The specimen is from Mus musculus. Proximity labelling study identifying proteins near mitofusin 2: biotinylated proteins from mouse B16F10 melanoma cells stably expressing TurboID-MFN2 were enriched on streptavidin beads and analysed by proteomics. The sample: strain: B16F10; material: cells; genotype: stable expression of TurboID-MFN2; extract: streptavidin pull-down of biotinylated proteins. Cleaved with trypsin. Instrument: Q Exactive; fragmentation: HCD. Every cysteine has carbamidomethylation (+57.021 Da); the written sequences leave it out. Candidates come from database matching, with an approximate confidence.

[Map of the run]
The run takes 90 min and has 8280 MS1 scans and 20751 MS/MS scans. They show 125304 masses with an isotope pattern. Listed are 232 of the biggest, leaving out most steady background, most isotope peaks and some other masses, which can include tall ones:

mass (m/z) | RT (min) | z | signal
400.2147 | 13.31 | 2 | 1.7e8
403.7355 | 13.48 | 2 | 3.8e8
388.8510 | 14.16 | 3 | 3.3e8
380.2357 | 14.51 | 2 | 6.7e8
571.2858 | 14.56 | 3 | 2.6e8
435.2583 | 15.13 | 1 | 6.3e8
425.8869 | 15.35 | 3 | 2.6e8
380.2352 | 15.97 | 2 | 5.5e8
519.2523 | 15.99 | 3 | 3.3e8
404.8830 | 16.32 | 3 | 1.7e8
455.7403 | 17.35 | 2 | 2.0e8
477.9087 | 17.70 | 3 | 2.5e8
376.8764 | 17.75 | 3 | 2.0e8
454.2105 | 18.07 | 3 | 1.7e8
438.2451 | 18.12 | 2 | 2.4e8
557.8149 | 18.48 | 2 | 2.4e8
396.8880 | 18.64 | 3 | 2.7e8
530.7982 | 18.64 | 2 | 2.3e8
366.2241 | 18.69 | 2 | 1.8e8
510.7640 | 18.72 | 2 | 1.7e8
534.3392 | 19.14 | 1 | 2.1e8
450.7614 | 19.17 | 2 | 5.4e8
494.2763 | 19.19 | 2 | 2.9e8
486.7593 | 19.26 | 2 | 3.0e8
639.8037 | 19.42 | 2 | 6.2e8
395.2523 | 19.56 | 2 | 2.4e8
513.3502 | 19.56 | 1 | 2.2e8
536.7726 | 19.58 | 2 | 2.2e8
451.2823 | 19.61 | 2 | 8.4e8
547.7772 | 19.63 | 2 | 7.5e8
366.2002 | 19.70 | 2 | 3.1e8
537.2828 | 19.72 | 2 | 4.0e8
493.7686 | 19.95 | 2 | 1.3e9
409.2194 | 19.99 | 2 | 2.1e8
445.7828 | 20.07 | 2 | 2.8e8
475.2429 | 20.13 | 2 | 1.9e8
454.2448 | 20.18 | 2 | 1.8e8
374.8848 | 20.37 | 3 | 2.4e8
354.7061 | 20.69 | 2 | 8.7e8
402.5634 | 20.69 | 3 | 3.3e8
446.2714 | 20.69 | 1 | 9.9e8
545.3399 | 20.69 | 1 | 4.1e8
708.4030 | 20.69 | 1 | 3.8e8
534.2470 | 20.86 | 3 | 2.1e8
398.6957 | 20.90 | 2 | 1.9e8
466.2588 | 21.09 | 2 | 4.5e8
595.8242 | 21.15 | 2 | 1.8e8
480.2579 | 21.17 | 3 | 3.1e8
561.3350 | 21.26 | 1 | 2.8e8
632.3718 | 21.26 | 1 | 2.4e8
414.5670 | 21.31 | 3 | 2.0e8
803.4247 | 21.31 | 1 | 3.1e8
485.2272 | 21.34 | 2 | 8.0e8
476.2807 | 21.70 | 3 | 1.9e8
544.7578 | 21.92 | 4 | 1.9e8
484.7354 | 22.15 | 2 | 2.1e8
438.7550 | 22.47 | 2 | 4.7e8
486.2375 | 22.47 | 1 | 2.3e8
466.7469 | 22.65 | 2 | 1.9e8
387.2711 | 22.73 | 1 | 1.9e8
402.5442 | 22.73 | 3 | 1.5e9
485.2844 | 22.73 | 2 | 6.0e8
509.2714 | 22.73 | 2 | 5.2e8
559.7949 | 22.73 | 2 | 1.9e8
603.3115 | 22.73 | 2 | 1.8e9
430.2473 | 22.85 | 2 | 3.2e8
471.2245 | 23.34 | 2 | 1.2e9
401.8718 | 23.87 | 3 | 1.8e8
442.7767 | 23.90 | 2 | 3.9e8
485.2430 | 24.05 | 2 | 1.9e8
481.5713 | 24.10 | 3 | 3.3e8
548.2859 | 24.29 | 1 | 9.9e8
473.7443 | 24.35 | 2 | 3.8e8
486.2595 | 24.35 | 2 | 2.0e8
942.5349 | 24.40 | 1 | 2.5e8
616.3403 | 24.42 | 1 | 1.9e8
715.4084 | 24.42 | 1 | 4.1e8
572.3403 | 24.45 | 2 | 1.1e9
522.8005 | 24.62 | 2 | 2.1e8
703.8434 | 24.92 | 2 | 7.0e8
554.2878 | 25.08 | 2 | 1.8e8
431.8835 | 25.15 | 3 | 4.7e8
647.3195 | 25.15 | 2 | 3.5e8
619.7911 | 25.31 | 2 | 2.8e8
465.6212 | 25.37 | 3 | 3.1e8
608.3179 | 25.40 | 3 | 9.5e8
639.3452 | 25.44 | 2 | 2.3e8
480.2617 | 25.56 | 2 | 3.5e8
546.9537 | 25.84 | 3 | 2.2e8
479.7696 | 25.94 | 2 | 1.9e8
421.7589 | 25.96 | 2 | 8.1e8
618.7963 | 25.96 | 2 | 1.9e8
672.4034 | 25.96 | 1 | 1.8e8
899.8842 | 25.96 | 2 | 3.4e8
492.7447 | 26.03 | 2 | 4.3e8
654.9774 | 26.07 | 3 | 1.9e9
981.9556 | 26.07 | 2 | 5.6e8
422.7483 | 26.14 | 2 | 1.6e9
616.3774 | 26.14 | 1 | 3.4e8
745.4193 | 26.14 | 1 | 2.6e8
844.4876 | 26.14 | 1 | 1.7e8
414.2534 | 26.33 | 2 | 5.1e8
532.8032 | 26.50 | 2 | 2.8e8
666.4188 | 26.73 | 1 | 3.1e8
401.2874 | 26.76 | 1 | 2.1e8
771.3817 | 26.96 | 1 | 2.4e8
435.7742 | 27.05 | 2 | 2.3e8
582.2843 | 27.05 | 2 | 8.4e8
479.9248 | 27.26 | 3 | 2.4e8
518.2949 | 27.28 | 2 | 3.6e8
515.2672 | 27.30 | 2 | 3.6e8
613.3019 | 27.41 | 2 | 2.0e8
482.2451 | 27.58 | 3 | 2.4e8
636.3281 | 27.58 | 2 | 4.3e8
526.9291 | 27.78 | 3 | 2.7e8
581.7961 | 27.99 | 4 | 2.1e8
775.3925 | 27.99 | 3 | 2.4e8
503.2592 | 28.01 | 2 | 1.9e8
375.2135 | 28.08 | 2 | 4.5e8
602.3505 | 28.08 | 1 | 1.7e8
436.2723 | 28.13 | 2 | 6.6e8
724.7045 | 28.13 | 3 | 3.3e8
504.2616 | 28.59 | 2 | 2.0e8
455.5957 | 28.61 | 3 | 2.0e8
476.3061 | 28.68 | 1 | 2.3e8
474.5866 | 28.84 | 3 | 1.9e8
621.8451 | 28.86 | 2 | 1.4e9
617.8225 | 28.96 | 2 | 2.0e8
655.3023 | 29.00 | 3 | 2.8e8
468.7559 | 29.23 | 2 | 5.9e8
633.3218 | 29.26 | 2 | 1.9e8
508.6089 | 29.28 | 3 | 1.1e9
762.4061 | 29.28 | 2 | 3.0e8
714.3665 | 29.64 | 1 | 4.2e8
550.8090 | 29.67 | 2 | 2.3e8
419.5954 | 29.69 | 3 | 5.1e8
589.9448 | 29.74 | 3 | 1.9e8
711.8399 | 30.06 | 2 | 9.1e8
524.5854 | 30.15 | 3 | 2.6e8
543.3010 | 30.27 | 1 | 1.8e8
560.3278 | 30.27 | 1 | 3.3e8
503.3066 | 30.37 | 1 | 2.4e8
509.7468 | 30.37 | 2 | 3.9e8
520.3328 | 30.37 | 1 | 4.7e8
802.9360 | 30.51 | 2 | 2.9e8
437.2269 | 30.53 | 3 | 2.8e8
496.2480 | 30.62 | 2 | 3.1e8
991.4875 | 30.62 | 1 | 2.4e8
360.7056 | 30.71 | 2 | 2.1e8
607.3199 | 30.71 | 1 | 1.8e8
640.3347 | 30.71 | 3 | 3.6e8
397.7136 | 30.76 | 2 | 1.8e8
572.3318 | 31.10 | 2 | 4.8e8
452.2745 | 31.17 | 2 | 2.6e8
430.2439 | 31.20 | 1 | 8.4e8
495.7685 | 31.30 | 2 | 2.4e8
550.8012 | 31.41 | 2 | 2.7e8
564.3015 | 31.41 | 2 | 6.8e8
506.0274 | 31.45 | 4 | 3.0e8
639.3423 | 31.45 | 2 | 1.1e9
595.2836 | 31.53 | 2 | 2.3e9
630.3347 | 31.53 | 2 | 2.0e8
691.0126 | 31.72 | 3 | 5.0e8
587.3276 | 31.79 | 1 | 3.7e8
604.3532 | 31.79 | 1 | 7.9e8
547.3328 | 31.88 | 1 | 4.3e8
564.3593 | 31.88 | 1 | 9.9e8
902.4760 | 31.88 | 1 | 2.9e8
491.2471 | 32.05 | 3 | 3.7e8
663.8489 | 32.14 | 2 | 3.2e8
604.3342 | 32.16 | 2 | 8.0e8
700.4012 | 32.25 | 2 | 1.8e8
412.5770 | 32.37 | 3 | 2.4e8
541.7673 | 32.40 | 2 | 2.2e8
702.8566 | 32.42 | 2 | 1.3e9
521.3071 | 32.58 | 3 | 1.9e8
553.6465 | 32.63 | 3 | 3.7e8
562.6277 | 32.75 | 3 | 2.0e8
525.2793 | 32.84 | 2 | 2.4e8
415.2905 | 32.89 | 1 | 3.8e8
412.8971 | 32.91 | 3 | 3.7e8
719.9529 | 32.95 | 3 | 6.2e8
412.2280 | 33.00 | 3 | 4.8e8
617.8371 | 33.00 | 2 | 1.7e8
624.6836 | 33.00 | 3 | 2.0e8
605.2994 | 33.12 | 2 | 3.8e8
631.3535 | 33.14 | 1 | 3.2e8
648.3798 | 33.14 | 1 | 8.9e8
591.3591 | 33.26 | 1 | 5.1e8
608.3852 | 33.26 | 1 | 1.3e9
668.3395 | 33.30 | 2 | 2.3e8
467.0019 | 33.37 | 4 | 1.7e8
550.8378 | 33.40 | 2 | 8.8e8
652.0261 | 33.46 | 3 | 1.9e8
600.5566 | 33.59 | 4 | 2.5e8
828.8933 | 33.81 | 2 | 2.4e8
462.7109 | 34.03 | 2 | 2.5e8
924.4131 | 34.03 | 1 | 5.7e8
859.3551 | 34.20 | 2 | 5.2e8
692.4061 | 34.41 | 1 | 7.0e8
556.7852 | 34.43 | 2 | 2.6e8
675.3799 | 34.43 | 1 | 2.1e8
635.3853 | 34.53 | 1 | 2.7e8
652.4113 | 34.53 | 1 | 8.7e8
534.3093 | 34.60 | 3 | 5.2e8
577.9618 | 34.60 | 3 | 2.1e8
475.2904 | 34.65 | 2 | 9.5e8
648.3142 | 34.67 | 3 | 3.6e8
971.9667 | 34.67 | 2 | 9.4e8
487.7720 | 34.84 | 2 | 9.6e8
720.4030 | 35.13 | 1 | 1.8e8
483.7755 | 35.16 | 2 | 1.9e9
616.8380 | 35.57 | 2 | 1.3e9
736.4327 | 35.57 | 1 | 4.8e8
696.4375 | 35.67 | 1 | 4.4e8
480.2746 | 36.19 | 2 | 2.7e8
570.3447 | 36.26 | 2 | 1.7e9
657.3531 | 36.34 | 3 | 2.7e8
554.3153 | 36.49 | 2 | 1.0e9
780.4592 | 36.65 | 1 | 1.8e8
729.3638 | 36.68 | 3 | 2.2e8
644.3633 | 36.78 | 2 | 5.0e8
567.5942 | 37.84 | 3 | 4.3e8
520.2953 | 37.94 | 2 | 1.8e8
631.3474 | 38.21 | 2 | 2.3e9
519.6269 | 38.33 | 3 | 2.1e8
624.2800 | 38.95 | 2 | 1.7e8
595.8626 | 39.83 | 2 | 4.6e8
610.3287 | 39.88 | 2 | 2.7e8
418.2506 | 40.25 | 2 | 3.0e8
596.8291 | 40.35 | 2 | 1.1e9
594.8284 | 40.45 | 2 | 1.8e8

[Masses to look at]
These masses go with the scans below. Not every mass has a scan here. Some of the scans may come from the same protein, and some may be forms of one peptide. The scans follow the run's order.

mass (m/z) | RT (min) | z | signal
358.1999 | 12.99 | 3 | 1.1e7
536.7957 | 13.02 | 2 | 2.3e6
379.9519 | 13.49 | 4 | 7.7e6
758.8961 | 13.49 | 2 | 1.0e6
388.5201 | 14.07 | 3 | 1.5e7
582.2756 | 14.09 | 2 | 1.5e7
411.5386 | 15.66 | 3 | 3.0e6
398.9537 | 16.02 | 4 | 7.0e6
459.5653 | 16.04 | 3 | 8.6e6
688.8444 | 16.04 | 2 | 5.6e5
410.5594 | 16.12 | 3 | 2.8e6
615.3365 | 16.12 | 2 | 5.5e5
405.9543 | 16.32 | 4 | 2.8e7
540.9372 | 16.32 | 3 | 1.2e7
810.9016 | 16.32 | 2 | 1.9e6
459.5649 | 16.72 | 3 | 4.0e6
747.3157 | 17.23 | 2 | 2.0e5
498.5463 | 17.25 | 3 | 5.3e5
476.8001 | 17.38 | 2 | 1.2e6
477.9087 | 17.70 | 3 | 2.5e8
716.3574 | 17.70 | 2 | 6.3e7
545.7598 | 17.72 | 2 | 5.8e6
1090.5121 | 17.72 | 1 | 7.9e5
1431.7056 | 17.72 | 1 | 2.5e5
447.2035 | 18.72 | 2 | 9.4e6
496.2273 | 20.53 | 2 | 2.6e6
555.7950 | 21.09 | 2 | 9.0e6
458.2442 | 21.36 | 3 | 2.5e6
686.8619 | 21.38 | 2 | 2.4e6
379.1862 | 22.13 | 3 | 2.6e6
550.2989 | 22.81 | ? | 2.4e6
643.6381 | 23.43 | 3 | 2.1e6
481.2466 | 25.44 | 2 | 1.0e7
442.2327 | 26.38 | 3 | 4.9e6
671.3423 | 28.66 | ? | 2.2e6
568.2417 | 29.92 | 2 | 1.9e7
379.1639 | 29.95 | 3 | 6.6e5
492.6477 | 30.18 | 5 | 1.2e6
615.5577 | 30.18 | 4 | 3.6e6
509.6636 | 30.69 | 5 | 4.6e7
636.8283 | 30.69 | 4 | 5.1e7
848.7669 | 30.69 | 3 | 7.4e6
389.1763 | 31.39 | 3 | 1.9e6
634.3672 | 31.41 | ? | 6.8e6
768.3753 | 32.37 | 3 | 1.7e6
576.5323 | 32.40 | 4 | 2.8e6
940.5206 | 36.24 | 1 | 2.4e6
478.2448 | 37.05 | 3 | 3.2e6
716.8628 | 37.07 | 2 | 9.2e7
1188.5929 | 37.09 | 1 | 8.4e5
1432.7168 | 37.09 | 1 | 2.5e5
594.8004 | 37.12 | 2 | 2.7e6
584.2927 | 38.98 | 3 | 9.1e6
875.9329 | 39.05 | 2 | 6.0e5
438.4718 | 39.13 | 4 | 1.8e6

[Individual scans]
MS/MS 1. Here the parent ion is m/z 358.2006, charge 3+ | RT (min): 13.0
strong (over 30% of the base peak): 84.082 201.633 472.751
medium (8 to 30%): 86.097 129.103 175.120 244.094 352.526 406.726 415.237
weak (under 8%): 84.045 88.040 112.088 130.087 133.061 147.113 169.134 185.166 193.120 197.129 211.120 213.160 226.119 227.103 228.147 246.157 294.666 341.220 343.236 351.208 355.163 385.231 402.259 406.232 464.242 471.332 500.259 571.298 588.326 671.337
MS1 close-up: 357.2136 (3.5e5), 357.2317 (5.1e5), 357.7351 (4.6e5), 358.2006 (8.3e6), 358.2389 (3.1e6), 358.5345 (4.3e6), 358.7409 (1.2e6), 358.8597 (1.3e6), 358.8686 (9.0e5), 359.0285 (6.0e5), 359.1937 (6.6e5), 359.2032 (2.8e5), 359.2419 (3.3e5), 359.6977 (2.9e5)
Match: KDQLADARR, confident
Protein: DNA topoisomerase 1 (Top1, Q04750)
Fragment matches: imm Q-NH3 at 84.045; imm K-NH3 at 84.082; imm L/I at 86.097; imm D at 88.040; imm R-NH3 at 112.088; y1+ at 175.120; y3-NH3++ at 193.120; y3++ at 201.633; b2-H2O+ at 226.119; b2-NH3+ at 227.103; int. AR at 228.147; int. DQ at 244.094; y5++ at 294.666; y6++ at 351.208; precursor-NH3+++ at 352.526; b3-NH3+ at 355.163; y3-NH3+ at 385.231; y3+ at 402.259; y7-H2O++ at 406.232; y7-NH3++ at 406.726; y7++ at 415.237; y8-NH3++ at 464.242; y8++ at 472.751; y4-NH3+ at 500.259; y5-NH3+ at 571.298; y5+ at 588.326; b6+ at 671.337

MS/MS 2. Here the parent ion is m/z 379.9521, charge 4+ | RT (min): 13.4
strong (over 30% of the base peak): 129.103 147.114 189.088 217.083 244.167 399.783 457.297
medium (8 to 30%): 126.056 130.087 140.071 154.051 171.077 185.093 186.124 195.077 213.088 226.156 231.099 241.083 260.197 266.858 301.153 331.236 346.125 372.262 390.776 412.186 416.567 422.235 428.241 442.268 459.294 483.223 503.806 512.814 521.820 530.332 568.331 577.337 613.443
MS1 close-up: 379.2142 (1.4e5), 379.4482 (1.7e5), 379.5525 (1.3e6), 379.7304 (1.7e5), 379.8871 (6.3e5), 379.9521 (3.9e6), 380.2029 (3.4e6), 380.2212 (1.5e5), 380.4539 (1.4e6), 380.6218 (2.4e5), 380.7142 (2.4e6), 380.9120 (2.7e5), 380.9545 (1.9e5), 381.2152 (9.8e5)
Match: SEEEEDGKLKKPK, confident
Protein: DNA topoisomerase 1 (Top1, Q04750)
Fragment matches: y1-H2O+ at 129.103; y1-NH3+ at 130.087; y1+ at 147.114; int. GK at 186.124; a2+ at 189.088; b2+ at 217.083; y2-H2O+ at 226.156; y2+ at 244.167; y7+++ at 266.858; int. DGK at 301.153; b3+ at 346.125; y3+ at 372.262; y7++ at 399.783; y8++ at 457.297; y9-H2O++ at 512.814; y9++ at 521.820; y10-H2O++ at 577.337; y5+ at 613.443

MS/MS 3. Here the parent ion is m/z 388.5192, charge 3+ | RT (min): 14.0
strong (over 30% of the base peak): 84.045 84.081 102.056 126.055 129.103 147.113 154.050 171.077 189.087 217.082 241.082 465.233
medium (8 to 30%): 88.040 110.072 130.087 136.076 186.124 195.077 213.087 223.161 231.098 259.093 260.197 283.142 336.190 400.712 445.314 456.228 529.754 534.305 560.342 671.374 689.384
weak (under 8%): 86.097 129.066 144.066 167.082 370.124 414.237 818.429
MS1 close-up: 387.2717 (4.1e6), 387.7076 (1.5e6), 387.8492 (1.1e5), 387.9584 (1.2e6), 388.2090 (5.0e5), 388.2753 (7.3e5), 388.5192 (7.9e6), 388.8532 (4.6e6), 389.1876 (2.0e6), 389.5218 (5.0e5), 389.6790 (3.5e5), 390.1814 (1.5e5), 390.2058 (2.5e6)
Against scan 2, this peptide measures about 353.24 Da lighter. Recurring here: scan 2's b2+ and y1+. Moved by the same mass, divided by the ion's charge: scan 2's y5+ to 260.197 (y2+ here), y7++ to 223.161 (y4++ here).
Match: SEEEEDGKLK, confident
Protein: DNA topoisomerase 1 (Top1, Q04750)
Fragment matches: imm E-H2O at 84.045; imm K-NH3 at 84.081; imm L/I at 86.097; imm D at 88.040; imm E at 102.056; y1-H2O+ at 129.103; y1-NH3+ at 130.087; y1+ at 147.113; int. GK at 186.124; a2+ at 189.087; b2+ at 217.082; y4++ at 223.161; int. EE-CO at 231.098; int. EE-H2O at 241.082; int. EE at 259.093; y2+ at 260.197; y6-H2O++ at 336.190; y7-H2O++ at 400.712; int. DGKL at 414.237; y4+ at 445.314; y8-H2O++ at 465.233; y9-H2O++ at 529.754; y5+ at 560.342; y6-H2O+ at 671.374; y6+ at 689.384; y7+ at 818.429

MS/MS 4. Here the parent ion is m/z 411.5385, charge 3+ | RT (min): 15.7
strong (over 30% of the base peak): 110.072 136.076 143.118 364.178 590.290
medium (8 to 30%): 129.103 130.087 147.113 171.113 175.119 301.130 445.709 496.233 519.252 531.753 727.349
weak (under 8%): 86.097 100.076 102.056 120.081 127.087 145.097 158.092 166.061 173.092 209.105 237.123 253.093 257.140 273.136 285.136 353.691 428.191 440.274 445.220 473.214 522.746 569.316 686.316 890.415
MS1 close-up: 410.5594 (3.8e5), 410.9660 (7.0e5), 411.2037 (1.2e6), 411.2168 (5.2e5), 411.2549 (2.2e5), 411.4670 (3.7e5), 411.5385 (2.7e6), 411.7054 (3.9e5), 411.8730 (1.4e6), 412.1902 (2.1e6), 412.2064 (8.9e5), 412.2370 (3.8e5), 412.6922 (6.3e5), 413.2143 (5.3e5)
Match: AVATYHANTER, confident
Protein: SWI/SNF-related matrix-associated actin-dependent regulator of chromatin subfamily A member 4 (Smarca4, Q3TKT4)
Fragment matches: imm E at 102.056; imm H at 110.072; imm Y at 136.076; a2+ at 143.118; int. AT-CO at 145.097; y1-NH3+ at 158.092; b2+ at 171.113; int. AT at 173.092; y1+ at 175.119; int. HA at 209.105; int. YH-CO at 273.136; int. YH at 301.130; y6++ at 364.178; y7++ at 445.709; int. ATYH at 473.214; y8++ at 496.233; y4+ at 519.252; y9-H2O++ at 522.746; y9++ at 531.753; y5+ at 590.290; y6+ at 727.349; y7+ at 890.415

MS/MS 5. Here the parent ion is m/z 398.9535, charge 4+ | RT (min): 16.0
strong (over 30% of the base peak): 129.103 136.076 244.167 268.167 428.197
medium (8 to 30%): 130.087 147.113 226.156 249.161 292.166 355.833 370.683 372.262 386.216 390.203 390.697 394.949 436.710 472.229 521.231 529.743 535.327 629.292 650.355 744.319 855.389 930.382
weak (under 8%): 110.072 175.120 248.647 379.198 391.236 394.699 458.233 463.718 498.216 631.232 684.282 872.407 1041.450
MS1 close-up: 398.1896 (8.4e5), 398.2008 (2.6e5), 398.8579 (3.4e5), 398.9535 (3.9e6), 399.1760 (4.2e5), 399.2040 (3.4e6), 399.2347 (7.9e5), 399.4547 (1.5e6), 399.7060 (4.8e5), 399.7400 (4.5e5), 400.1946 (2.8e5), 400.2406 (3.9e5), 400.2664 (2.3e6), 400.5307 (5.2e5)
Match: LRDEDDADYKPKK, likely; else LRDEDDADKYPKK, unlikely
Two adjacent residues could be the other way round.
Protein: DNA topoisomerase 1 (Top1, Q04750), if the peptide is right
Fragment matches (best match): y1-H2O+ at 129.103; y1-NH3+ at 130.087; imm Y at 136.076; y1+ at 147.113; y12++++ at 370.683; y3+ at 372.262; precursor-NH3++++ at 394.699; precursor-NH3++++ iso1 at 394.949; b5+ at 629.292; b6+ at 744.319; b8+ at 930.382

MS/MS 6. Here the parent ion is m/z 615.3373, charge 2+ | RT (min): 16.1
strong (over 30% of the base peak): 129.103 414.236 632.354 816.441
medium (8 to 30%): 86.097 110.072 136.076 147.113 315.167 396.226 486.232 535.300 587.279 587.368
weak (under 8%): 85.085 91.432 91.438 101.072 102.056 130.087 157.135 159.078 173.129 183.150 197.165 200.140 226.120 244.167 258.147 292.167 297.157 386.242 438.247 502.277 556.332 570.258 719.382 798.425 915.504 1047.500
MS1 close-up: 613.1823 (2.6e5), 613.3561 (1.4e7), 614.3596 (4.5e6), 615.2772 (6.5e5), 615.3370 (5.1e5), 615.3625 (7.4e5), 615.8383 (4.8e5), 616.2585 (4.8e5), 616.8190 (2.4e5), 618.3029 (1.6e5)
Match: DAKVPSPPPGHK, confident
Protein: DNA topoisomerase 1 (Top1, Q04750)
Fragment matches: imm H at 110.072; y1-H2O+ at 129.103; y1-NH3+ at 130.087; y1+ at 147.113; a2+ at 159.078; int. AK at 200.140; int. PPP at 292.167; b3-H2O+ at 297.157; b3+ at 315.167; a4+ at 386.242; b4-H2O+ at 396.226; b4+ at 414.236; y4+ at 438.247; y5+ at 535.300; y6+ at 632.354; y7+ at 719.382; y8-H2O+ at 798.425; y8+ at 816.441; y9+ at 915.504

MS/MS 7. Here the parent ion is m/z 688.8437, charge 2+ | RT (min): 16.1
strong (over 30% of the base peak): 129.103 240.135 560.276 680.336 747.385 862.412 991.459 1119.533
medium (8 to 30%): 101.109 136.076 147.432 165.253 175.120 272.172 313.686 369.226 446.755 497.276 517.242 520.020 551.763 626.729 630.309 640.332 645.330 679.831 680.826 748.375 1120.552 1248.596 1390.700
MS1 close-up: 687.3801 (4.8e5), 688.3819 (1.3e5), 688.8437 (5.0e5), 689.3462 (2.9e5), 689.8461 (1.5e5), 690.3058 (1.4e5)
Match: KEKEN(deam)GFSSPPR, confident
Protein: DNA topoisomerase 1 (Top1, Q04750)
Fragment matches: a1+ at 101.109; y1+ at 175.120; b2-H2O+ at 240.135; y2+ at 272.172; y3+ at 369.226; b4-H2O+ at 497.276; y10-NH3++ at 551.763; y10++ at 560.276; b5+ at 630.309; precursor-H2O++ at 679.831; precursor-NH3++ at 680.336; y7+ at 747.385; y8+ at 862.412; y9+ at 991.459; y10+ at 1119.533; y11+ at 1248.596

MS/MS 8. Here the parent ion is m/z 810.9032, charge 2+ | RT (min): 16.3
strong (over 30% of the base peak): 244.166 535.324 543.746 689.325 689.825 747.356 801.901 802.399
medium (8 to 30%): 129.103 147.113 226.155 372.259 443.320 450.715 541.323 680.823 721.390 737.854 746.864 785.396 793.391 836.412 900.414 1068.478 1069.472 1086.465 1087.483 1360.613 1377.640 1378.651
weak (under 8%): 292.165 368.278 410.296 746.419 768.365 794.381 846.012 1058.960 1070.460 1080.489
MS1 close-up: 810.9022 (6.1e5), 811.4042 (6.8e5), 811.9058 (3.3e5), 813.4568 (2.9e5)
Match: RLRDEDDADYKPK, confident
Protein: DNA topoisomerase 1 (Top1, Q04750)
Fragment matches: y1-H2O+ at 129.103; y1+ at 147.113; y2-H2O+ at 226.155; y2+ at 244.166; int. YK at 292.165; y3+ at 372.259; b7++ at 450.715; y4+ at 535.324; b4+ at 541.323; b9++ at 543.746; b11++ at 689.325; b11++ iso1 at 689.825; y6+ at 721.390; b12++ at 737.854; b6-NH3+ at 768.365; b6+ at 785.396; precursor-H2O++ at 801.901; precursor-NH3++ at 802.399; y7+ at 836.412; b7+ at 900.414; b9-H2O+ at 1068.478; b9-NH3+ at 1069.472; y9+ at 1080.489; b11-NH3+ at 1360.613; b11+ at 1377.640; b11+ iso1 at 1378.651

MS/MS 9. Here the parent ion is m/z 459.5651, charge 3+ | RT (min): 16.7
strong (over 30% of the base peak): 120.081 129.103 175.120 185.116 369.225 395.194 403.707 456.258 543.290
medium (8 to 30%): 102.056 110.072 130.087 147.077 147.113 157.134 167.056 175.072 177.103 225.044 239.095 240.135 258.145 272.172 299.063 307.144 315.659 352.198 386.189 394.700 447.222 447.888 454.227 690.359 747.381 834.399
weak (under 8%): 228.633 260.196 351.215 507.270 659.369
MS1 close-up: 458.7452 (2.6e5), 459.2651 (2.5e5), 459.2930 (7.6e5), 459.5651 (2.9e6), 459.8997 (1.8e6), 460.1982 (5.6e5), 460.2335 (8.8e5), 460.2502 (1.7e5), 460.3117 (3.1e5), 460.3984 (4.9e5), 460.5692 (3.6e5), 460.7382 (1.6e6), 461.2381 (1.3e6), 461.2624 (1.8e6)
Same neutral mass as scan 7, in a different charge state. The peaks in common include scan 7's y1+, y2+, y3+ and y7+.
Match: KEKEN(deam)GFSSPPR, probable
Protein: DNA topoisomerase 1 (Top1, Q04750)
Fragment matches: imm E at 102.056; imm F at 120.081; int. SS-CO at 147.077; int. SS at 175.072; y1+ at 175.120; y3++ at 185.116; y4++ at 228.633; b2-H2O+ at 240.135; b2+ at 258.145; y2+ at 272.172; b5-NH3++ at 307.144; b5++ at 315.659; y3-H2O+ at 351.215; y3-NH3+ at 352.198; y3+ at 369.225; y4+ at 456.258; y5+ at 543.290; y6+ at 690.359; y7+ at 747.381; b7+ at 834.399

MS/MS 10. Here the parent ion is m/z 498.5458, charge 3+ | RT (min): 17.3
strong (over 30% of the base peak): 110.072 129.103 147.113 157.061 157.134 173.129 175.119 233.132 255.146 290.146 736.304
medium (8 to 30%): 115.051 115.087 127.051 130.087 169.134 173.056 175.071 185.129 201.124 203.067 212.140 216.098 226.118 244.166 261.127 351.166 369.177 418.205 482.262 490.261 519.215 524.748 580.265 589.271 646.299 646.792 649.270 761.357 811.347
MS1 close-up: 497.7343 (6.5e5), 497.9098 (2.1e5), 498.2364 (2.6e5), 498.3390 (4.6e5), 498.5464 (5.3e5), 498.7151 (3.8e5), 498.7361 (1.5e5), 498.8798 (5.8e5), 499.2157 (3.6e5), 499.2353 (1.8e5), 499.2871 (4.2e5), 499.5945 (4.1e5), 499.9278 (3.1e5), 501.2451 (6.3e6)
Match: SDTNEWNKNDDR, probable
Protein: Ankycorbin (Rai14, Q9EP71)
Fragment matches: a2+ at 175.071; y1+ at 175.119; b2+ at 203.067; y2+ at 290.146; y4+ at 519.215; y6+ at 761.357

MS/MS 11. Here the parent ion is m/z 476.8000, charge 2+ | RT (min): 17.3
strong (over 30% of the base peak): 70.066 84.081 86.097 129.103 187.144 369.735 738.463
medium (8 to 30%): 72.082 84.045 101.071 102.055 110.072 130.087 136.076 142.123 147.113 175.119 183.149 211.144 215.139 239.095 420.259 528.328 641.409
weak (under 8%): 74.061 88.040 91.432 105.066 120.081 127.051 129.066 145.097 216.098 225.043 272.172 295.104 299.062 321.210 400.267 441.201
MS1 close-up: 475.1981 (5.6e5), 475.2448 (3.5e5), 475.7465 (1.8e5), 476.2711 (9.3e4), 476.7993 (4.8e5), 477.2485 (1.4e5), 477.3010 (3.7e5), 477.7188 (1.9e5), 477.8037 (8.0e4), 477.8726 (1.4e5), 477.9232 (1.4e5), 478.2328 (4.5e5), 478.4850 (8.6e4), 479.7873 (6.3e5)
Match: ITPIQKPR, confident
Protein: SWI/SNF-related matrix-associated actin-dependent regulator of chromatin subfamily A member 4 (Smarca4, Q3TKT4)
Fragment matches: imm P at 70.066; imm T at 74.061; imm Q-NH3 at 84.045; imm K-NH3 at 84.081; imm L/I at 86.097; imm Q at 101.071; y1+ at 175.119; int. PI-CO at 183.149; a2+ at 187.144; int. PI at 211.144; b2+ at 215.139; y2+ at 272.172; y5++ at 321.210; y6++ at 369.735; y3+ at 400.267; y7++ at 420.259; y4+ at 528.328; y5+ at 641.409; y6+ at 738.463

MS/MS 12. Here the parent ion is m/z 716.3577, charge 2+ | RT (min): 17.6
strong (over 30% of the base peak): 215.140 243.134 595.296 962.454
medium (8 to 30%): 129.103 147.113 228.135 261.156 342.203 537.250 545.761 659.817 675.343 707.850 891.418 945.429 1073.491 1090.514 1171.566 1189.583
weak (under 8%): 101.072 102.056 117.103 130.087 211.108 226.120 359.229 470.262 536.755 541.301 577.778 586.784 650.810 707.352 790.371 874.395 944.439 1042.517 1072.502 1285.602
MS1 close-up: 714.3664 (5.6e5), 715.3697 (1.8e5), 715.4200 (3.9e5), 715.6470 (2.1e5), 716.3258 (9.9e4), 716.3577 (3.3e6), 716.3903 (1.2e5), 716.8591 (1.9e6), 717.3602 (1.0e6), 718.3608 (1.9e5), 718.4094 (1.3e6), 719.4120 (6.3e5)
Match: LEVQATDREENK, confident
Protein: DNA topoisomerase 1 (Top1, Q04750)
Fragment matches: imm Q at 101.072; imm E at 102.056; y1-H2O+ at 129.103; y1-NH3+ at 130.087; y1+ at 147.113; a2+ at 215.140; int. VQ at 228.135; b2+ at 243.134; y2+ at 261.156; b3+ at 342.203; b4+ at 470.262; y9-H2O++ at 536.755; y9-NH3++ at 537.250; b5+ at 541.301; y9++ at 545.761; y10-NH3++ at 586.784; y10++ at 595.296; y11-H2O++ at 650.810; y11++ at 659.817; y5+ at 675.343; precursor-H2O++ at 707.352; precursor-NH3++ at 707.850; y6+ at 790.371; y7-NH3+ at 874.395; y7+ at 891.418; y8-H2O+ at 944.439; y8-NH3+ at 945.429; y8+ at 962.454; b9+ at 1042.517; y9-H2O+ at 1072.502; y9-NH3+ at 1073.491; y9+ at 1090.514; b10+ at 1171.566; y10+ at 1189.583; b11+ at 1285.602

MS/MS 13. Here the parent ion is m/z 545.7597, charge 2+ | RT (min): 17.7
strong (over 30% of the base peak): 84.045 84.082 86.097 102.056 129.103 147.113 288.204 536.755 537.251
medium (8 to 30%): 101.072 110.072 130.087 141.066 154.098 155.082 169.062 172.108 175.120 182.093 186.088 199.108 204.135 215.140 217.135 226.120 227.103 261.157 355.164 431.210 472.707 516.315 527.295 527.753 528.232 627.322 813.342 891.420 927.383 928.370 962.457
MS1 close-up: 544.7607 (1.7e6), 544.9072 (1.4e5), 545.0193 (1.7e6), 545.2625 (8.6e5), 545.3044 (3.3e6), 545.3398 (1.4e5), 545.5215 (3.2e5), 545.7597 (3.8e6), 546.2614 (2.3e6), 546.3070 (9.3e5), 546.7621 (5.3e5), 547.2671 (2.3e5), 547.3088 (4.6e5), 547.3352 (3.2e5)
Against scan 12, the neutral mass is about 341.20 Da lighter. The two peak together, so the shorter may have broken off the longer in the ion source. Shared peaks include that scan's y1+, y2+, y7+ and y8+.
Match: QATDREENK, confident
Protein: DNA topoisomerase 1 (Top1, Q04750)
Fragment matches: imm E-H2O at 84.045; imm K-NH3 at 84.082; a1+ at 101.072; imm E at 102.056; y1-H2O+ at 129.103; y1-NH3+ at 130.087; y1+ at 147.113; a2+ at 172.108; b2-H2O+ at 182.093; y2+ at 261.157; b8++ at 472.707; precursor-H2O++ at 536.755; precursor-NH3++ at 537.251; b7-NH3+ at 813.342; y7+ at 891.420; b8-NH3+ at 927.383; y8+ at 962.457

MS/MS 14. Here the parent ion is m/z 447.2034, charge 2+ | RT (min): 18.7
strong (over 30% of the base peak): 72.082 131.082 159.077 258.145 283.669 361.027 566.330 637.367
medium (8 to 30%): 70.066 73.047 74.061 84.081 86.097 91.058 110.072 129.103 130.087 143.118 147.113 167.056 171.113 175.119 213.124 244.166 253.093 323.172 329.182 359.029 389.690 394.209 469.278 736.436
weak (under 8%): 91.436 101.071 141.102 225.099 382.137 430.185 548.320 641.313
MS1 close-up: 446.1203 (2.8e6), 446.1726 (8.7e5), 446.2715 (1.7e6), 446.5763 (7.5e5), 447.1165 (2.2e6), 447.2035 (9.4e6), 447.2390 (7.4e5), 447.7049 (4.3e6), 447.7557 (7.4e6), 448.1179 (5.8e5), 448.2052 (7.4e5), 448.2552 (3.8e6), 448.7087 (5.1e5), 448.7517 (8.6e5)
Match: DHEYTTK, possible
Protein: DNA topoisomerase 1 (Top1, Q04750), if the peptide is right
Fragment matches: imm T at 74.061; imm K-NH3 at 84.081; imm H at 110.072; y1-H2O+ at 129.103; y1-NH3+ at 130.087; y1+ at 147.113; a2+ at 225.099; b2+ at 253.093; b3+ at 382.137; y6++ at 389.690; y5+ at 641.313

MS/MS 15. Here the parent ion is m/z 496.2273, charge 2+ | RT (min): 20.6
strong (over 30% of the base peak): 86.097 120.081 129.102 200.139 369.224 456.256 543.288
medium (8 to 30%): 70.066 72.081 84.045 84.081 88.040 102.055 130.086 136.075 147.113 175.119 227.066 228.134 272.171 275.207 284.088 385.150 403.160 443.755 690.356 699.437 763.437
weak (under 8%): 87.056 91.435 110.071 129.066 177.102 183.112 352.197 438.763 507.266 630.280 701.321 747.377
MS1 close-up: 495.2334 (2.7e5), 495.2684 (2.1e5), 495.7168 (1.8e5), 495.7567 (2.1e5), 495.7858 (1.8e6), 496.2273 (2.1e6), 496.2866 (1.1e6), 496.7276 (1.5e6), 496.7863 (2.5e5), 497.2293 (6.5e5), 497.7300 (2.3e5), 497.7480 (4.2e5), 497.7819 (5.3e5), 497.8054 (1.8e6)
Relative to scan 7, this peptide measures about 385.23 Da lighter. The peaks in common include scan 7's y1+, y2+, y3+ and y7+.
Match: EN(deam)GFSSPPR, confident
Protein: DNA topoisomerase 1 (Top1, Q04750)
Fragment matches: imm P at 70.066; imm E-H2O at 84.045; a1+ at 102.055; imm F at 120.081; y1+ at 175.119; b2-H2O+ at 227.066; y2+ at 272.171; b3-H2O+ at 284.088; y3-NH3+ at 352.197; y3+ at 369.224; y4+ at 456.256; y5+ at 543.288; y6+ at 690.356; y7+ at 747.377

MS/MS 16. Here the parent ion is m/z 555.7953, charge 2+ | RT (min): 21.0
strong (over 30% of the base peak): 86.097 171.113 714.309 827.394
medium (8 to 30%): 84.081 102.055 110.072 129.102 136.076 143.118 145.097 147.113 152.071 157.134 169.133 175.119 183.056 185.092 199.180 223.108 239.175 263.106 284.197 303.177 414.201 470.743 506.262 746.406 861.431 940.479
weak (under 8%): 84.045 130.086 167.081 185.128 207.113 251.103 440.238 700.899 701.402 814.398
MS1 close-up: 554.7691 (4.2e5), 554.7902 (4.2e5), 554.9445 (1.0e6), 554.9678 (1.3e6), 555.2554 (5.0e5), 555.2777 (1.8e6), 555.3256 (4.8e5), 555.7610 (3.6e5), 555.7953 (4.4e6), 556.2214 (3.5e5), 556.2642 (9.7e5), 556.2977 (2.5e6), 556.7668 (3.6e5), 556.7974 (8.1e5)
Match: VAILCNHQR, confident
Protein: DNA topoisomerase 1 (Top1, Q04750)
Fragment matches: imm Q-NH3 at 84.045; imm L/I at 86.097; imm H at 110.072; a2+ at 143.118; int. AI-CO at 157.134; b2+ at 171.113; y1+ at 175.119; int. AI at 185.128; b3+ at 284.197; y2+ at 303.177; y6++ at 414.201; y3+ at 440.238; y7++ at 470.743; y8++ at 506.262; y5+ at 714.309; y6+ at 827.394; y7+ at 940.479

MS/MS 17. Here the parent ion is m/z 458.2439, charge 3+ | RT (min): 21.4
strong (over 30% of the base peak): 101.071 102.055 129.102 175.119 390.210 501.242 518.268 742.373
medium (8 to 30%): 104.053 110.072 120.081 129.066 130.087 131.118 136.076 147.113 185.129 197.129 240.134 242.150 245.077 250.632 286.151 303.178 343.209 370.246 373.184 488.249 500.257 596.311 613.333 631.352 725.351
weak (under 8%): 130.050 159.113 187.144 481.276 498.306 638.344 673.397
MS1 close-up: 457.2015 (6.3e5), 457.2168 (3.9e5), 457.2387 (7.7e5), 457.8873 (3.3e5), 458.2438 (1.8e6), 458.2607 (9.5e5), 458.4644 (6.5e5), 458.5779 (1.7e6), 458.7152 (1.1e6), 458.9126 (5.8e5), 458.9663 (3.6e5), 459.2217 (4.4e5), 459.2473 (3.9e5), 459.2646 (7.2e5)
Match: KQLQDELQSQR, confident
Protein: Ankycorbin (Rai14, Q9EP71)
Fragment matches: imm Q at 101.071; imm E at 102.055; y1+ at 175.119; b2-NH3+ at 240.134; int. QL at 242.150; int. DE at 245.077; y4-H2O++ at 250.632; y2-NH3+ at 286.151; y2+ at 303.178; b3+ at 370.246; y3-NH3+ at 373.184; y3+ at 390.210; b4-NH3+ at 481.276; b4+ at 498.306; y4-H2O+ at 500.257; y4-NH3+ at 501.242; y4+ at 518.268; b5+ at 613.333; y5+ at 631.352; b6-NH3+ at 725.351; b6+ at 742.373

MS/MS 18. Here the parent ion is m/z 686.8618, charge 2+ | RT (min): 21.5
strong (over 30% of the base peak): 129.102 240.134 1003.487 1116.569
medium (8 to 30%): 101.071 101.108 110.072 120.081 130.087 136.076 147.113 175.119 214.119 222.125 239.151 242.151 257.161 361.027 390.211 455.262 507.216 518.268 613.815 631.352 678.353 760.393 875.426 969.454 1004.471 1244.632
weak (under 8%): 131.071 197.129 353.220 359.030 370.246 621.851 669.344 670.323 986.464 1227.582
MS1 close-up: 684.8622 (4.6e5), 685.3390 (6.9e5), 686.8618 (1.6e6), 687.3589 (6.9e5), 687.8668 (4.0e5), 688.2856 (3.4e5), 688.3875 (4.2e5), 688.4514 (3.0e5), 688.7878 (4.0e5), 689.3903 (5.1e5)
The same neutral mass as scan 17, in a different charge state and at about the same time. Shared peaks include that scan's b3+, y1+, y3+, y4+ and y5+.
Match: KQLQDELQSQR, confident
Protein: Ankycorbin (Rai14, Q9EP71)
Fragment matches: imm Q at 101.071; a1+ at 101.108; y1+ at 175.119; b2-H2O+ at 239.151; b2-NH3+ at 240.134; int. QL at 242.151; b2+ at 257.161; b3-NH3+ at 353.220; b3+ at 370.246; y3+ at 390.211; y4+ at 518.268; y10-H2O++ at 613.815; y5+ at 631.352; precursor-NH3++ at 678.353; y6+ at 760.393; y7+ at 875.426; y8-NH3+ at 986.464; y8+ at 1003.487; y9+ at 1116.569; y10-NH3+ at 1227.582; y10+ at 1244.632

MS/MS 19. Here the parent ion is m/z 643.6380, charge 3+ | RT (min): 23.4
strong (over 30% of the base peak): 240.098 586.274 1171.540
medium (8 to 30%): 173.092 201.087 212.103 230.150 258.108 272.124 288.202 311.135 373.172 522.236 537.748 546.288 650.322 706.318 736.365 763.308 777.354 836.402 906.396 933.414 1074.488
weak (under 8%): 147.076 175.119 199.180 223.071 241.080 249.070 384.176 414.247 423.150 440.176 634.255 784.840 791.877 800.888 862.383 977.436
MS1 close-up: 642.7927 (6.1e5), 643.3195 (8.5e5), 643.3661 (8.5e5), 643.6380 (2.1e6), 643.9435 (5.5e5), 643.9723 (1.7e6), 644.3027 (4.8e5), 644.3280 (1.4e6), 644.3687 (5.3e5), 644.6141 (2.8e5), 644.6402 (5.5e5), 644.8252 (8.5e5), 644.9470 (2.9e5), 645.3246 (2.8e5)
Match: EQAEATKPPAEACEELR, confident
Protein: Ankycorbin (Rai14, Q9EP71)
Fragment matches: int. AT at 173.092; y1+ at 175.119; int. AE at 201.087; int. TK at 230.150; b2-H2O+ at 240.098; b2-NH3+ at 241.080; b2+ at 258.108; int. AEA at 272.124; y2+ at 288.202; b3-H2O+ at 311.135; int. AEAT at 373.172; b4-H2O+ at 440.176; y9++ at 537.748; y4+ at 546.288; y10++ at 586.274; y11++ at 650.322; y5+ at 706.318; y13++ at 736.365; y6+ at 777.354; y14-H2O++ at 791.877; y14++ at 800.888; y15++ at 836.402; y7+ at 906.396; y8+ at 977.436; y9+ at 1074.488; y10+ at 1171.540

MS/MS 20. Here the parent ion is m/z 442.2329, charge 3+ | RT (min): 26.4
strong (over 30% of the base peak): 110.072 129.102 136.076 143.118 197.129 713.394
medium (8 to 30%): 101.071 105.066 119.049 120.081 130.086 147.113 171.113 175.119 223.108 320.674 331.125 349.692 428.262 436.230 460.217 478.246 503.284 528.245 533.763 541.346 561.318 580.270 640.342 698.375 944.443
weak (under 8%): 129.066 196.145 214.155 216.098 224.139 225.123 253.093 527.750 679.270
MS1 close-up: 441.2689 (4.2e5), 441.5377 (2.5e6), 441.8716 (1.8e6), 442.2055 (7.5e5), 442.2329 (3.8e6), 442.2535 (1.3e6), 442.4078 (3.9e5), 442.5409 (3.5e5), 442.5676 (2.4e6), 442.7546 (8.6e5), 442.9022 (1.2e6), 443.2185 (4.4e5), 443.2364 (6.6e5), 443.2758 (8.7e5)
Match: QLQDSLHDLQK, probable
Protein: Ankycorbin (Rai14, Q9EP71)
Fragment matches: a1+ at 101.071; imm H at 110.072; y1-H2O+ at 129.102; y1-NH3+ at 130.086; y1+ at 147.113; a2+ at 214.155; b2-H2O+ at 224.139; b2-NH3+ at 225.123; y5++ at 320.674; int. QDS at 331.125; precursor-H2O+++ at 436.230; b8-H2O++ at 460.217; y8++ at 478.246; y4+ at 503.284; y9-NH3++ at 533.763; y5+ at 640.342

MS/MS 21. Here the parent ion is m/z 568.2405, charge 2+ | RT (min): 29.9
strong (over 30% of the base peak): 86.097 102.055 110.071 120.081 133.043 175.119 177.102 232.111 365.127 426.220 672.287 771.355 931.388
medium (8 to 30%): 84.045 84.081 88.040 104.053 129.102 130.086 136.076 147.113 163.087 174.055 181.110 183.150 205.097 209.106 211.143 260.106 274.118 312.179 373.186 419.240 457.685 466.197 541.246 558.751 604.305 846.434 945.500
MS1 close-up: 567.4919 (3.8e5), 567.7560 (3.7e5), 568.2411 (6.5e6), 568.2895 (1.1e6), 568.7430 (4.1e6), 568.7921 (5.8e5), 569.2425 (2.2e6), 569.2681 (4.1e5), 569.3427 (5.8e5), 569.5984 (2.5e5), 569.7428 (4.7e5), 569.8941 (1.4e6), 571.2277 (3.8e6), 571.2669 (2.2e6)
Match: GFCVMDNHR, confident
Protein: DNA topoisomerase 1 (Top1, Q04750)
Fragment matches: imm D at 88.040; imm M at 104.053; imm H at 110.071; imm F at 120.081; imm C(cam) at 133.043; y1+ at 175.119; a2+ at 177.102; b2+ at 205.097; int. CV-CO at 232.111; int. CV at 260.106; y2+ at 312.179; b3+ at 365.127; y3+ at 426.220; y7-NH3++ at 457.685; y7++ at 466.197; y4+ at 541.246; y5+ at 672.287; y6+ at 771.355; y7+ at 931.388

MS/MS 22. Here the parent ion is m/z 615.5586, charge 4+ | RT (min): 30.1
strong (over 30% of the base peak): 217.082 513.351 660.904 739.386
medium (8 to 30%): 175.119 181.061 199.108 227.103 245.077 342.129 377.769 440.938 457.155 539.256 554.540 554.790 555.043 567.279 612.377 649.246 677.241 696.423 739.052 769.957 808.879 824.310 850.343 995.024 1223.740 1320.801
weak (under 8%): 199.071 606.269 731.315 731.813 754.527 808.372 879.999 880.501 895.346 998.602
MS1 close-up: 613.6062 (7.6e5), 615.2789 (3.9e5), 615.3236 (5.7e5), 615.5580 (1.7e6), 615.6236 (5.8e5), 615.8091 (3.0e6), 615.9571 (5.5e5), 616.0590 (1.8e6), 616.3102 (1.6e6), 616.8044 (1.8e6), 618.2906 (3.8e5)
Match: DEPEDDGYFAPPKEDIKPLKR, confident
Protein: DNA topoisomerase 1 (Top1, Q04750)
Fragment matches: y1+ at 175.119; int. EP-CO at 199.108; a2+ at 217.082; int. EP at 227.103; b2+ at 245.077; b3+ at 342.129; y6++ at 377.769; y11+++ at 440.938; int. PEDD at 457.155; y4+ at 513.351; y19++++ at 554.540; y19++++ iso1 at 554.790; y19++++ iso2 at 555.043; int. PPKED at 567.279; y10++ at 612.377; y11++ at 660.904; int. PEDDGY at 677.241; y12++ at 696.423; b13++ at 731.315; b13++ iso1 at 731.813; y19+++ at 739.052; y19+++ iso1 at 739.386; y6+ at 754.527; y13++ at 769.957; y15++ at 879.999; y15++ iso1 at 880.501; y17++ at 995.024; y8+ at 998.602; y10+ at 1223.740; y11+ at 1320.801

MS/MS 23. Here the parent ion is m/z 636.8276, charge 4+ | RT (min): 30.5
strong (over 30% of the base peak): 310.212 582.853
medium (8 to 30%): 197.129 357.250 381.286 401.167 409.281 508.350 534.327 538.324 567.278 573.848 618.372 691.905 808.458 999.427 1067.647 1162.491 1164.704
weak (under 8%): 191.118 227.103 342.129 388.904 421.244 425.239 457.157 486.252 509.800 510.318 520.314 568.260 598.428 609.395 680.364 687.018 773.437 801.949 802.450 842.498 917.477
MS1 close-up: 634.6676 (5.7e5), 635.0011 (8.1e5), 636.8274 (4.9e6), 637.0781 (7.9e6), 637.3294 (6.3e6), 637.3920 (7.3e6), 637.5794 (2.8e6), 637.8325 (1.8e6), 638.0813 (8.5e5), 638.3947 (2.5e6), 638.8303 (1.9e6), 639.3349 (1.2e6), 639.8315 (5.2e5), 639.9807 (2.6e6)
Match: IKDEPEDDGYFAPPKEDIKPLK, probable
Protein: DNA topoisomerase 1 (Top1, Q04750)
Fragment matches: int. EP at 227.103; int. DEP at 342.129; y3+ at 357.250; y10+++ at 388.904; int. PEDD at 457.157; b4+ at 486.252; y9++ at 534.327; int. PPKED at 567.278; y10-H2O++ at 573.848; y10++ at 582.853; y5+ at 598.428; y11++ at 618.372; int. PPKEDI at 680.364; y18+++ at 687.018; y12++ at 691.905; y13++ at 773.437; y14++ at 801.949; y14++ iso1 at 802.450; y7+ at 842.498; b9+ at 999.427; y9+ at 1067.647; b10+ at 1162.491; y10+ at 1164.704

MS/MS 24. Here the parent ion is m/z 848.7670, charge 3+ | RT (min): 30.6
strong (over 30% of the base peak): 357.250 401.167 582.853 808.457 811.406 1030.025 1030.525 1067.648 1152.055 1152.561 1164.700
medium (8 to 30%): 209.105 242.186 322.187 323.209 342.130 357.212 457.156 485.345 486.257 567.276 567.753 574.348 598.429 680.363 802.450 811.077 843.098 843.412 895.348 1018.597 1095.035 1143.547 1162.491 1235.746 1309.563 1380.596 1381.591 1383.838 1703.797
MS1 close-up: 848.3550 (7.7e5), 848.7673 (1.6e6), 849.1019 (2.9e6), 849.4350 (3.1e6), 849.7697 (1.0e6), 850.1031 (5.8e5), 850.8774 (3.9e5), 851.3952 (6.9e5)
The same neutral mass as scan 23, at another charge and at about the same time. Recurring here: scan 23's b4+, b10+, y3+, y5+, y9+, y10+ and y10++.
Match: IKDEPEDDGYFAPPKEDIKPLK, probable
Protein: DNA topoisomerase 1 (Top1, Q04750)
Fragment matches: b2+ at 242.186; int. PPK at 323.209; int. DEP at 342.130; b3+ at 357.212; y3+ at 357.250; int. PEDD at 457.156; y4+ at 485.345; b4+ at 486.257; int. PPKED at 567.276; y10++ at 582.853; y5+ at 598.429; int. PPKEDI at 680.363; y21+++ at 811.077; precursor-NH3+++ at 843.098; y18++ at 1030.025; y18++ iso1 at 1030.525; y9+ at 1067.648; y20-NH3++ at 1143.547; y20++ at 1152.055; y20++ iso1 at 1152.561; b10+ at 1162.491; y10+ at 1164.700; y11+ at 1235.746; b11+ at 1309.563; b12+ at 1380.596; b12+ iso1 at 1381.591

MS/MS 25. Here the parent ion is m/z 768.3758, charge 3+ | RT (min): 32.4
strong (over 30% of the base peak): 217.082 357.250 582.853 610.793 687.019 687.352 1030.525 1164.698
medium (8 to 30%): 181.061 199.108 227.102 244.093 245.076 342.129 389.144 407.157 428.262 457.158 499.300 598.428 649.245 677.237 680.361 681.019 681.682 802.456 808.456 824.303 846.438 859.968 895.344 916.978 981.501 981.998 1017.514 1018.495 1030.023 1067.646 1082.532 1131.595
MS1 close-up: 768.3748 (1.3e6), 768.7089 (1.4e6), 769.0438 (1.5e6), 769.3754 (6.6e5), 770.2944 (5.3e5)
Relative to scan 22, this peptide measures about 156.10 Da lighter. Shared peaks include scan 22's b2+ and b3+. Shifted by that mass, divided by the ion's charge: scan 22's y4+ to 357.250 (y3+ here), y6+ to 598.428 (y5+ here), y10+ to 1067.646 (y9+ here), y11+ to 1164.698 (y10+ here), y11++ to 582.853 (y10++ here).
Match: DEPEDDGYFAPPKEDIKPLK, probable
Protein: DNA topoisomerase 1 (Top1, Q04750)
Fragment matches: a2+ at 217.082; b2+ at 245.076; b3+ at 342.129; y3+ at 357.250; int. PEDD at 457.158; y10++ at 582.853; y5+ at 598.428; int. PEDDGY at 677.237; int. PPKEDI at 680.361; y18+++ at 687.019; y18+++ iso1 at 687.352; y16++ at 916.978; y17++ at 981.501; y18++ at 1030.023; y18++ iso1 at 1030.525; y9+ at 1067.646; y10+ at 1164.698

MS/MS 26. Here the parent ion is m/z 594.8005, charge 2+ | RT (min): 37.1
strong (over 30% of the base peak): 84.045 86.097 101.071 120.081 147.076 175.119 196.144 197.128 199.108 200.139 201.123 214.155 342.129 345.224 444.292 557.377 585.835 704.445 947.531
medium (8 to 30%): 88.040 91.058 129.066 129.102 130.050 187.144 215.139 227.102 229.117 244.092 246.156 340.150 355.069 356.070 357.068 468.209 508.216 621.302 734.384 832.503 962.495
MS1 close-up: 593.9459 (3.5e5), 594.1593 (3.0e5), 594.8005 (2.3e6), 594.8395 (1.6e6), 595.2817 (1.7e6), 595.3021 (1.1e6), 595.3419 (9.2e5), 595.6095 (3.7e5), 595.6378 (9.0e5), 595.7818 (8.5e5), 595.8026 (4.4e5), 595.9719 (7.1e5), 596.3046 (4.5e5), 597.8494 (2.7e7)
Match: PEDIIINCSK, probable
Protein: DNA topoisomerase 1 (Top1, Q04750)
Fragment matches: imm E-H2O at 84.045; imm L/I at 86.097; imm D at 88.040; y1-H2O+ at 129.102; a2+ at 199.108; b2+ at 227.102; b3+ at 342.129; y4+ at 508.216; y5+ at 621.302; y6+ at 734.384; y8+ at 962.495

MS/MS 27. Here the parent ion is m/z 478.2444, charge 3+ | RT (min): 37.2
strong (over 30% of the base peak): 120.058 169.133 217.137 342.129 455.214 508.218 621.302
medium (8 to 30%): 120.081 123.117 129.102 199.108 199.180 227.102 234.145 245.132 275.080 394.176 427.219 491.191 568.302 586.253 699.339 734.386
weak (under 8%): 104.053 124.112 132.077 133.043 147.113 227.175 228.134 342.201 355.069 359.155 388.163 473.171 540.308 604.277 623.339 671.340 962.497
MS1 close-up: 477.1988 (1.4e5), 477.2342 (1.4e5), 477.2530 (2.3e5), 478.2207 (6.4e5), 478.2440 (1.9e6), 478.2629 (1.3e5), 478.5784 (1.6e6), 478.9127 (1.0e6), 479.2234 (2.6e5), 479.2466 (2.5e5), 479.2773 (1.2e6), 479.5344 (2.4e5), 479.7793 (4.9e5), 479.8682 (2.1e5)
Compared with scan 26, this peptide measures about 244.12 Da heavier. Shared peaks include that scan's y4+, y5+, y6+ and y8+. Shifted by that mass: scan 26's b3+ to 586.253 (b5+ here).
Match: IMPEDIIINCSK, confident
Protein: DNA topoisomerase 1 (Top1, Q04750)
Fragment matches: imm M at 104.053; y1-H2O+ at 129.102; imm C(cam) at 133.043; y1+ at 147.113; a2+ at 217.137; y2+ at 234.145; b2+ at 245.132; int. PED at 342.129; int. DII at 342.201; int. INC at 388.163; y3+ at 394.176; int. PEDI at 455.214; int. MPED at 473.171; y4-NH3+ at 491.191; y4+ at 508.218; b5+ at 586.253; y5-NH3+ at 604.277; y5+ at 621.302; a6+ at 671.340; b6+ at 699.339; y6+ at 734.386; y8+ at 962.497

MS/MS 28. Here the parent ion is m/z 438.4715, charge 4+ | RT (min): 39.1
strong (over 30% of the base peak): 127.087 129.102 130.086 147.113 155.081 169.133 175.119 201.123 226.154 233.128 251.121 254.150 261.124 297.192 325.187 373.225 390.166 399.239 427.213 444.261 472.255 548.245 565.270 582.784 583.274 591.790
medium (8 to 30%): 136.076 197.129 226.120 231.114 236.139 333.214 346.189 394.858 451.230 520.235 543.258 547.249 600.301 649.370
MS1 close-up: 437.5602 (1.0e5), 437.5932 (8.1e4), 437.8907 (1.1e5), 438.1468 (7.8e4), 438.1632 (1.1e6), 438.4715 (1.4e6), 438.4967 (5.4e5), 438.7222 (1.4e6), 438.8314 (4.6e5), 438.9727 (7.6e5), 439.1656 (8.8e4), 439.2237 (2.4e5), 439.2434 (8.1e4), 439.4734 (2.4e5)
Match: GPVFAPPYEPLPESVK and an aluminium ion in place of three protons (+23.958 Da), position not fixed by the fragments, probable
Protein: DNA topoisomerase 1 (Top1, Q04750)
Fragment matches: a2+ at 127.087; y1-H2O+ at 129.102; y1-NH3+ at 130.086; imm Y at 136.076; y1+ at 147.113; b2+ at 155.081; int. PV-CO at 169.133; int. PV at 197.129; a3+ at 226.154; int. PY-CO at 233.128; b3-H2O+ at 236.139; b3+ at 254.150; int. PY at 261.124; y3+ at 333.214; int. PYE at 390.166; a5+ at 444.261; b5+ at 472.255; y9++ at 543.258; y10-H2O++ at 582.784; y10++ at 591.790; int. PYEPL at 600.301

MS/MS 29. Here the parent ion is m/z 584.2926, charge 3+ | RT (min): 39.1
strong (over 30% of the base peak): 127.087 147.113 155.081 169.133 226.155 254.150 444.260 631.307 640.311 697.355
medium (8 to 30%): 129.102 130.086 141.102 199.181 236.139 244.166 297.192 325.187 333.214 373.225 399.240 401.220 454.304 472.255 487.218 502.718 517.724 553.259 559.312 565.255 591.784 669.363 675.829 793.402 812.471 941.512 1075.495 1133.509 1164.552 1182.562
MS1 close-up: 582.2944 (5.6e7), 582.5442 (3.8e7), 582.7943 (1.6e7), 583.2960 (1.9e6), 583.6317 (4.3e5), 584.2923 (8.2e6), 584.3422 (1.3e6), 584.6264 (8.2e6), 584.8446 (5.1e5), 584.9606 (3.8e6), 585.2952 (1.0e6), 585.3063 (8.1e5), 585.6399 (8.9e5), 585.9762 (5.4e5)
Same neutral mass as scan 28, in a different charge state and at about the same time. A modification may sit on another residue here, which would move the fragments between the two sites. The peaks in common include scan 28's b2+, b3+, b5+, y1+, y3+ and y10++.
Match: GPVFAPPYEPLPESVK + an aluminium ion in place of three protons (+23.958 Da) (site open), probable
Protein: DNA topoisomerase 1 (Top1, Q04750)
Fragment matches: a2+ at 127.087; y1-H2O+ at 129.102; y1-NH3+ at 130.086; y1+ at 147.113; b2+ at 155.081; a3+ at 226.155; b3-H2O+ at 236.139; b3+ at 254.150; y3+ at 333.214; a4+ at 373.225; b4+ at 401.220; a5+ at 444.260; b5+ at 472.255; y5+ at 559.312; y10++ at 591.784; y11-H2O++ at 631.307; y11++ at 640.311; y12++ at 675.829; y10-H2O+ at 1164.552; y10+ at 1182.562

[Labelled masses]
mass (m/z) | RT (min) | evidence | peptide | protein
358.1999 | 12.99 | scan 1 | KDQLADARR | Top1
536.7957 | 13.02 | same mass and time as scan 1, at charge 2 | KDQLADARR | Top1
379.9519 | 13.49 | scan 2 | SEEEEDGKLKKPK | Top1
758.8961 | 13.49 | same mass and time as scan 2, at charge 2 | SEEEEDGKLKKPK | Top1
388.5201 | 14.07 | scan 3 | SEEEEDGKLK | Top1
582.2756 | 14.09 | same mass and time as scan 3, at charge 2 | SEEEEDGKLK | Top1
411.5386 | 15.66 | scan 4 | AVATYHANTER | Smarca4
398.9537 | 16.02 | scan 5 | LRDEDDADYKPKK (uncertain) | Top1, if the peptide is right
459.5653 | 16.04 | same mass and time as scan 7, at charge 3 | KEKEN(deam)GFSSPPR | Top1
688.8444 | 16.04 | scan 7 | KEKEN(deam)GFSSPPR | Top1
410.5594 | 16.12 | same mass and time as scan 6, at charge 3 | DAKVPSPPPGHK | Top1
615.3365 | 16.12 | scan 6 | DAKVPSPPPGHK | Top1
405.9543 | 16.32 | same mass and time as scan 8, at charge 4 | RLRDEDDADYKPK | Top1
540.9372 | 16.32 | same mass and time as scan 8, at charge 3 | RLRDEDDADYKPK | Top1
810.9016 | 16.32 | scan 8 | RLRDEDDADYKPK | Top1
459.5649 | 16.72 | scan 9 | KEKEN(deam)GFSSPPR | Top1
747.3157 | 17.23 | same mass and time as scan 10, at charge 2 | SDTNEWNKNDDR | Rai14
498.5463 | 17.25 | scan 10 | SDTNEWNKNDDR | Rai14
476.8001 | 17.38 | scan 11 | ITPIQKPR | Smarca4
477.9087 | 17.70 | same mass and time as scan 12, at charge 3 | LEVQATDREENK | Top1
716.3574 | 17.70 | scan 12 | LEVQATDREENK | Top1
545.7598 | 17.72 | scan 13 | QATDREENK | Top1
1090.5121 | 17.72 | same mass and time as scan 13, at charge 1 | QATDREENK | Top1
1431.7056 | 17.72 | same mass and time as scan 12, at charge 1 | LEVQATDREENK | Top1
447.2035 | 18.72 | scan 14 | DHEYTTK (uncertain) | Top1, if the peptide is right
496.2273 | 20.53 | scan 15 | EN(deam)GFSSPPR | Top1
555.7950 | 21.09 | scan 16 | VAILCNHQR | Top1
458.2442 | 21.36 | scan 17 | KQLQDELQSQR | Rai14
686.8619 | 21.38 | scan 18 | KQLQDELQSQR | Rai14
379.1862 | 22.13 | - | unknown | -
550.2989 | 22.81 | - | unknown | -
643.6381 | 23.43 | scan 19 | EQAEATKPPAEACEELR | Rai14
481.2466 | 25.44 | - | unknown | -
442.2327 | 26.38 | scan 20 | QLQDSLHDLQK | Rai14
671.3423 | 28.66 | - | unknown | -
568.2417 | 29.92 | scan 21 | GFCVMDNHR | Top1
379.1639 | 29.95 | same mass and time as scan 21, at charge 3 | GFCVMDNHR | Top1
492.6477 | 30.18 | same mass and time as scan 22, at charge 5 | DEPEDDGYFAPPKEDIKPLKR | Top1
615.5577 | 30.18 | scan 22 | DEPEDDGYFAPPKEDIKPLKR | Top1
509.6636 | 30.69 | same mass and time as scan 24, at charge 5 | IKDEPEDDGYFAPPKEDIKPLK | Top1
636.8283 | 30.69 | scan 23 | IKDEPEDDGYFAPPKEDIKPLK | Top1
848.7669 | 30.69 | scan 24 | IKDEPEDDGYFAPPKEDIKPLK | Top1
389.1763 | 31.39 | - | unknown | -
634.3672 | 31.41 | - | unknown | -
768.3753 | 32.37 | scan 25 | DEPEDDGYFAPPKEDIKPLK | Top1
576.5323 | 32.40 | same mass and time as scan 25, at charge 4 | DEPEDDGYFAPPKEDIKPLK | Top1
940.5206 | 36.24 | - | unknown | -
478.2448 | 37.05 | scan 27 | IMPEDIIINCSK | Top1
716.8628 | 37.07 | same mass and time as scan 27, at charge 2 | IMPEDIIINCSK | Top1
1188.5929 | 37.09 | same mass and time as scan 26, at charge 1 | PEDIIINCSK | Top1
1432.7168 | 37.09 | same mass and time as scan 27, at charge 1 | IMPEDIIINCSK | Top1
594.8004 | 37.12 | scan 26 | PEDIIINCSK | Top1
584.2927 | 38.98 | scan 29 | GPVFAPPYEPLPESVK plus an aluminium ion in place of three protons (+23.958 Da), site not determined | Top1
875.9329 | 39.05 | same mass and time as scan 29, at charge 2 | GPVFAPPYEPLPESVK + an aluminium ion in place of three protons (+23.958 Da) (site open) | Top1
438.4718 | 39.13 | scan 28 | GPVFAPPYEPLPESVK + an aluminium ion in place of three protons (+23.958 Da) (site open) | Top1

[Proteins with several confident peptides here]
- Scans 1, 2, 3, 6, 7, 8, 9, 12, 13, 15, 16, 21, 22, 23, 24, 25, 26, 27, 28 and 29: 17 peptides of DNA topoisomerase 1 (Top1, Q04750). These scans cover residues 106-152, 167-179, 226-241, 341-349, 379-402, 628-636, 657-665 and 703-714 of its 767 residues. Scans 5 and 14 may belong here too.
- Scans 4 and 11: 2 peptides of SWI/SNF-related matrix-associated actin-dependent regulator of chromatin subfamily A member 4 (Smarca4, Q3TKT4). These scans cover residues 352-359 and 503-513 of its 1613 residues.
- Scans 10, 17, 18, 19 and 20: 4 peptides of Ankycorbin (Rai14, Q9EP71). These scans cover residues 11-22, 434-444, 454-464 and 564-580 of its 979 residues.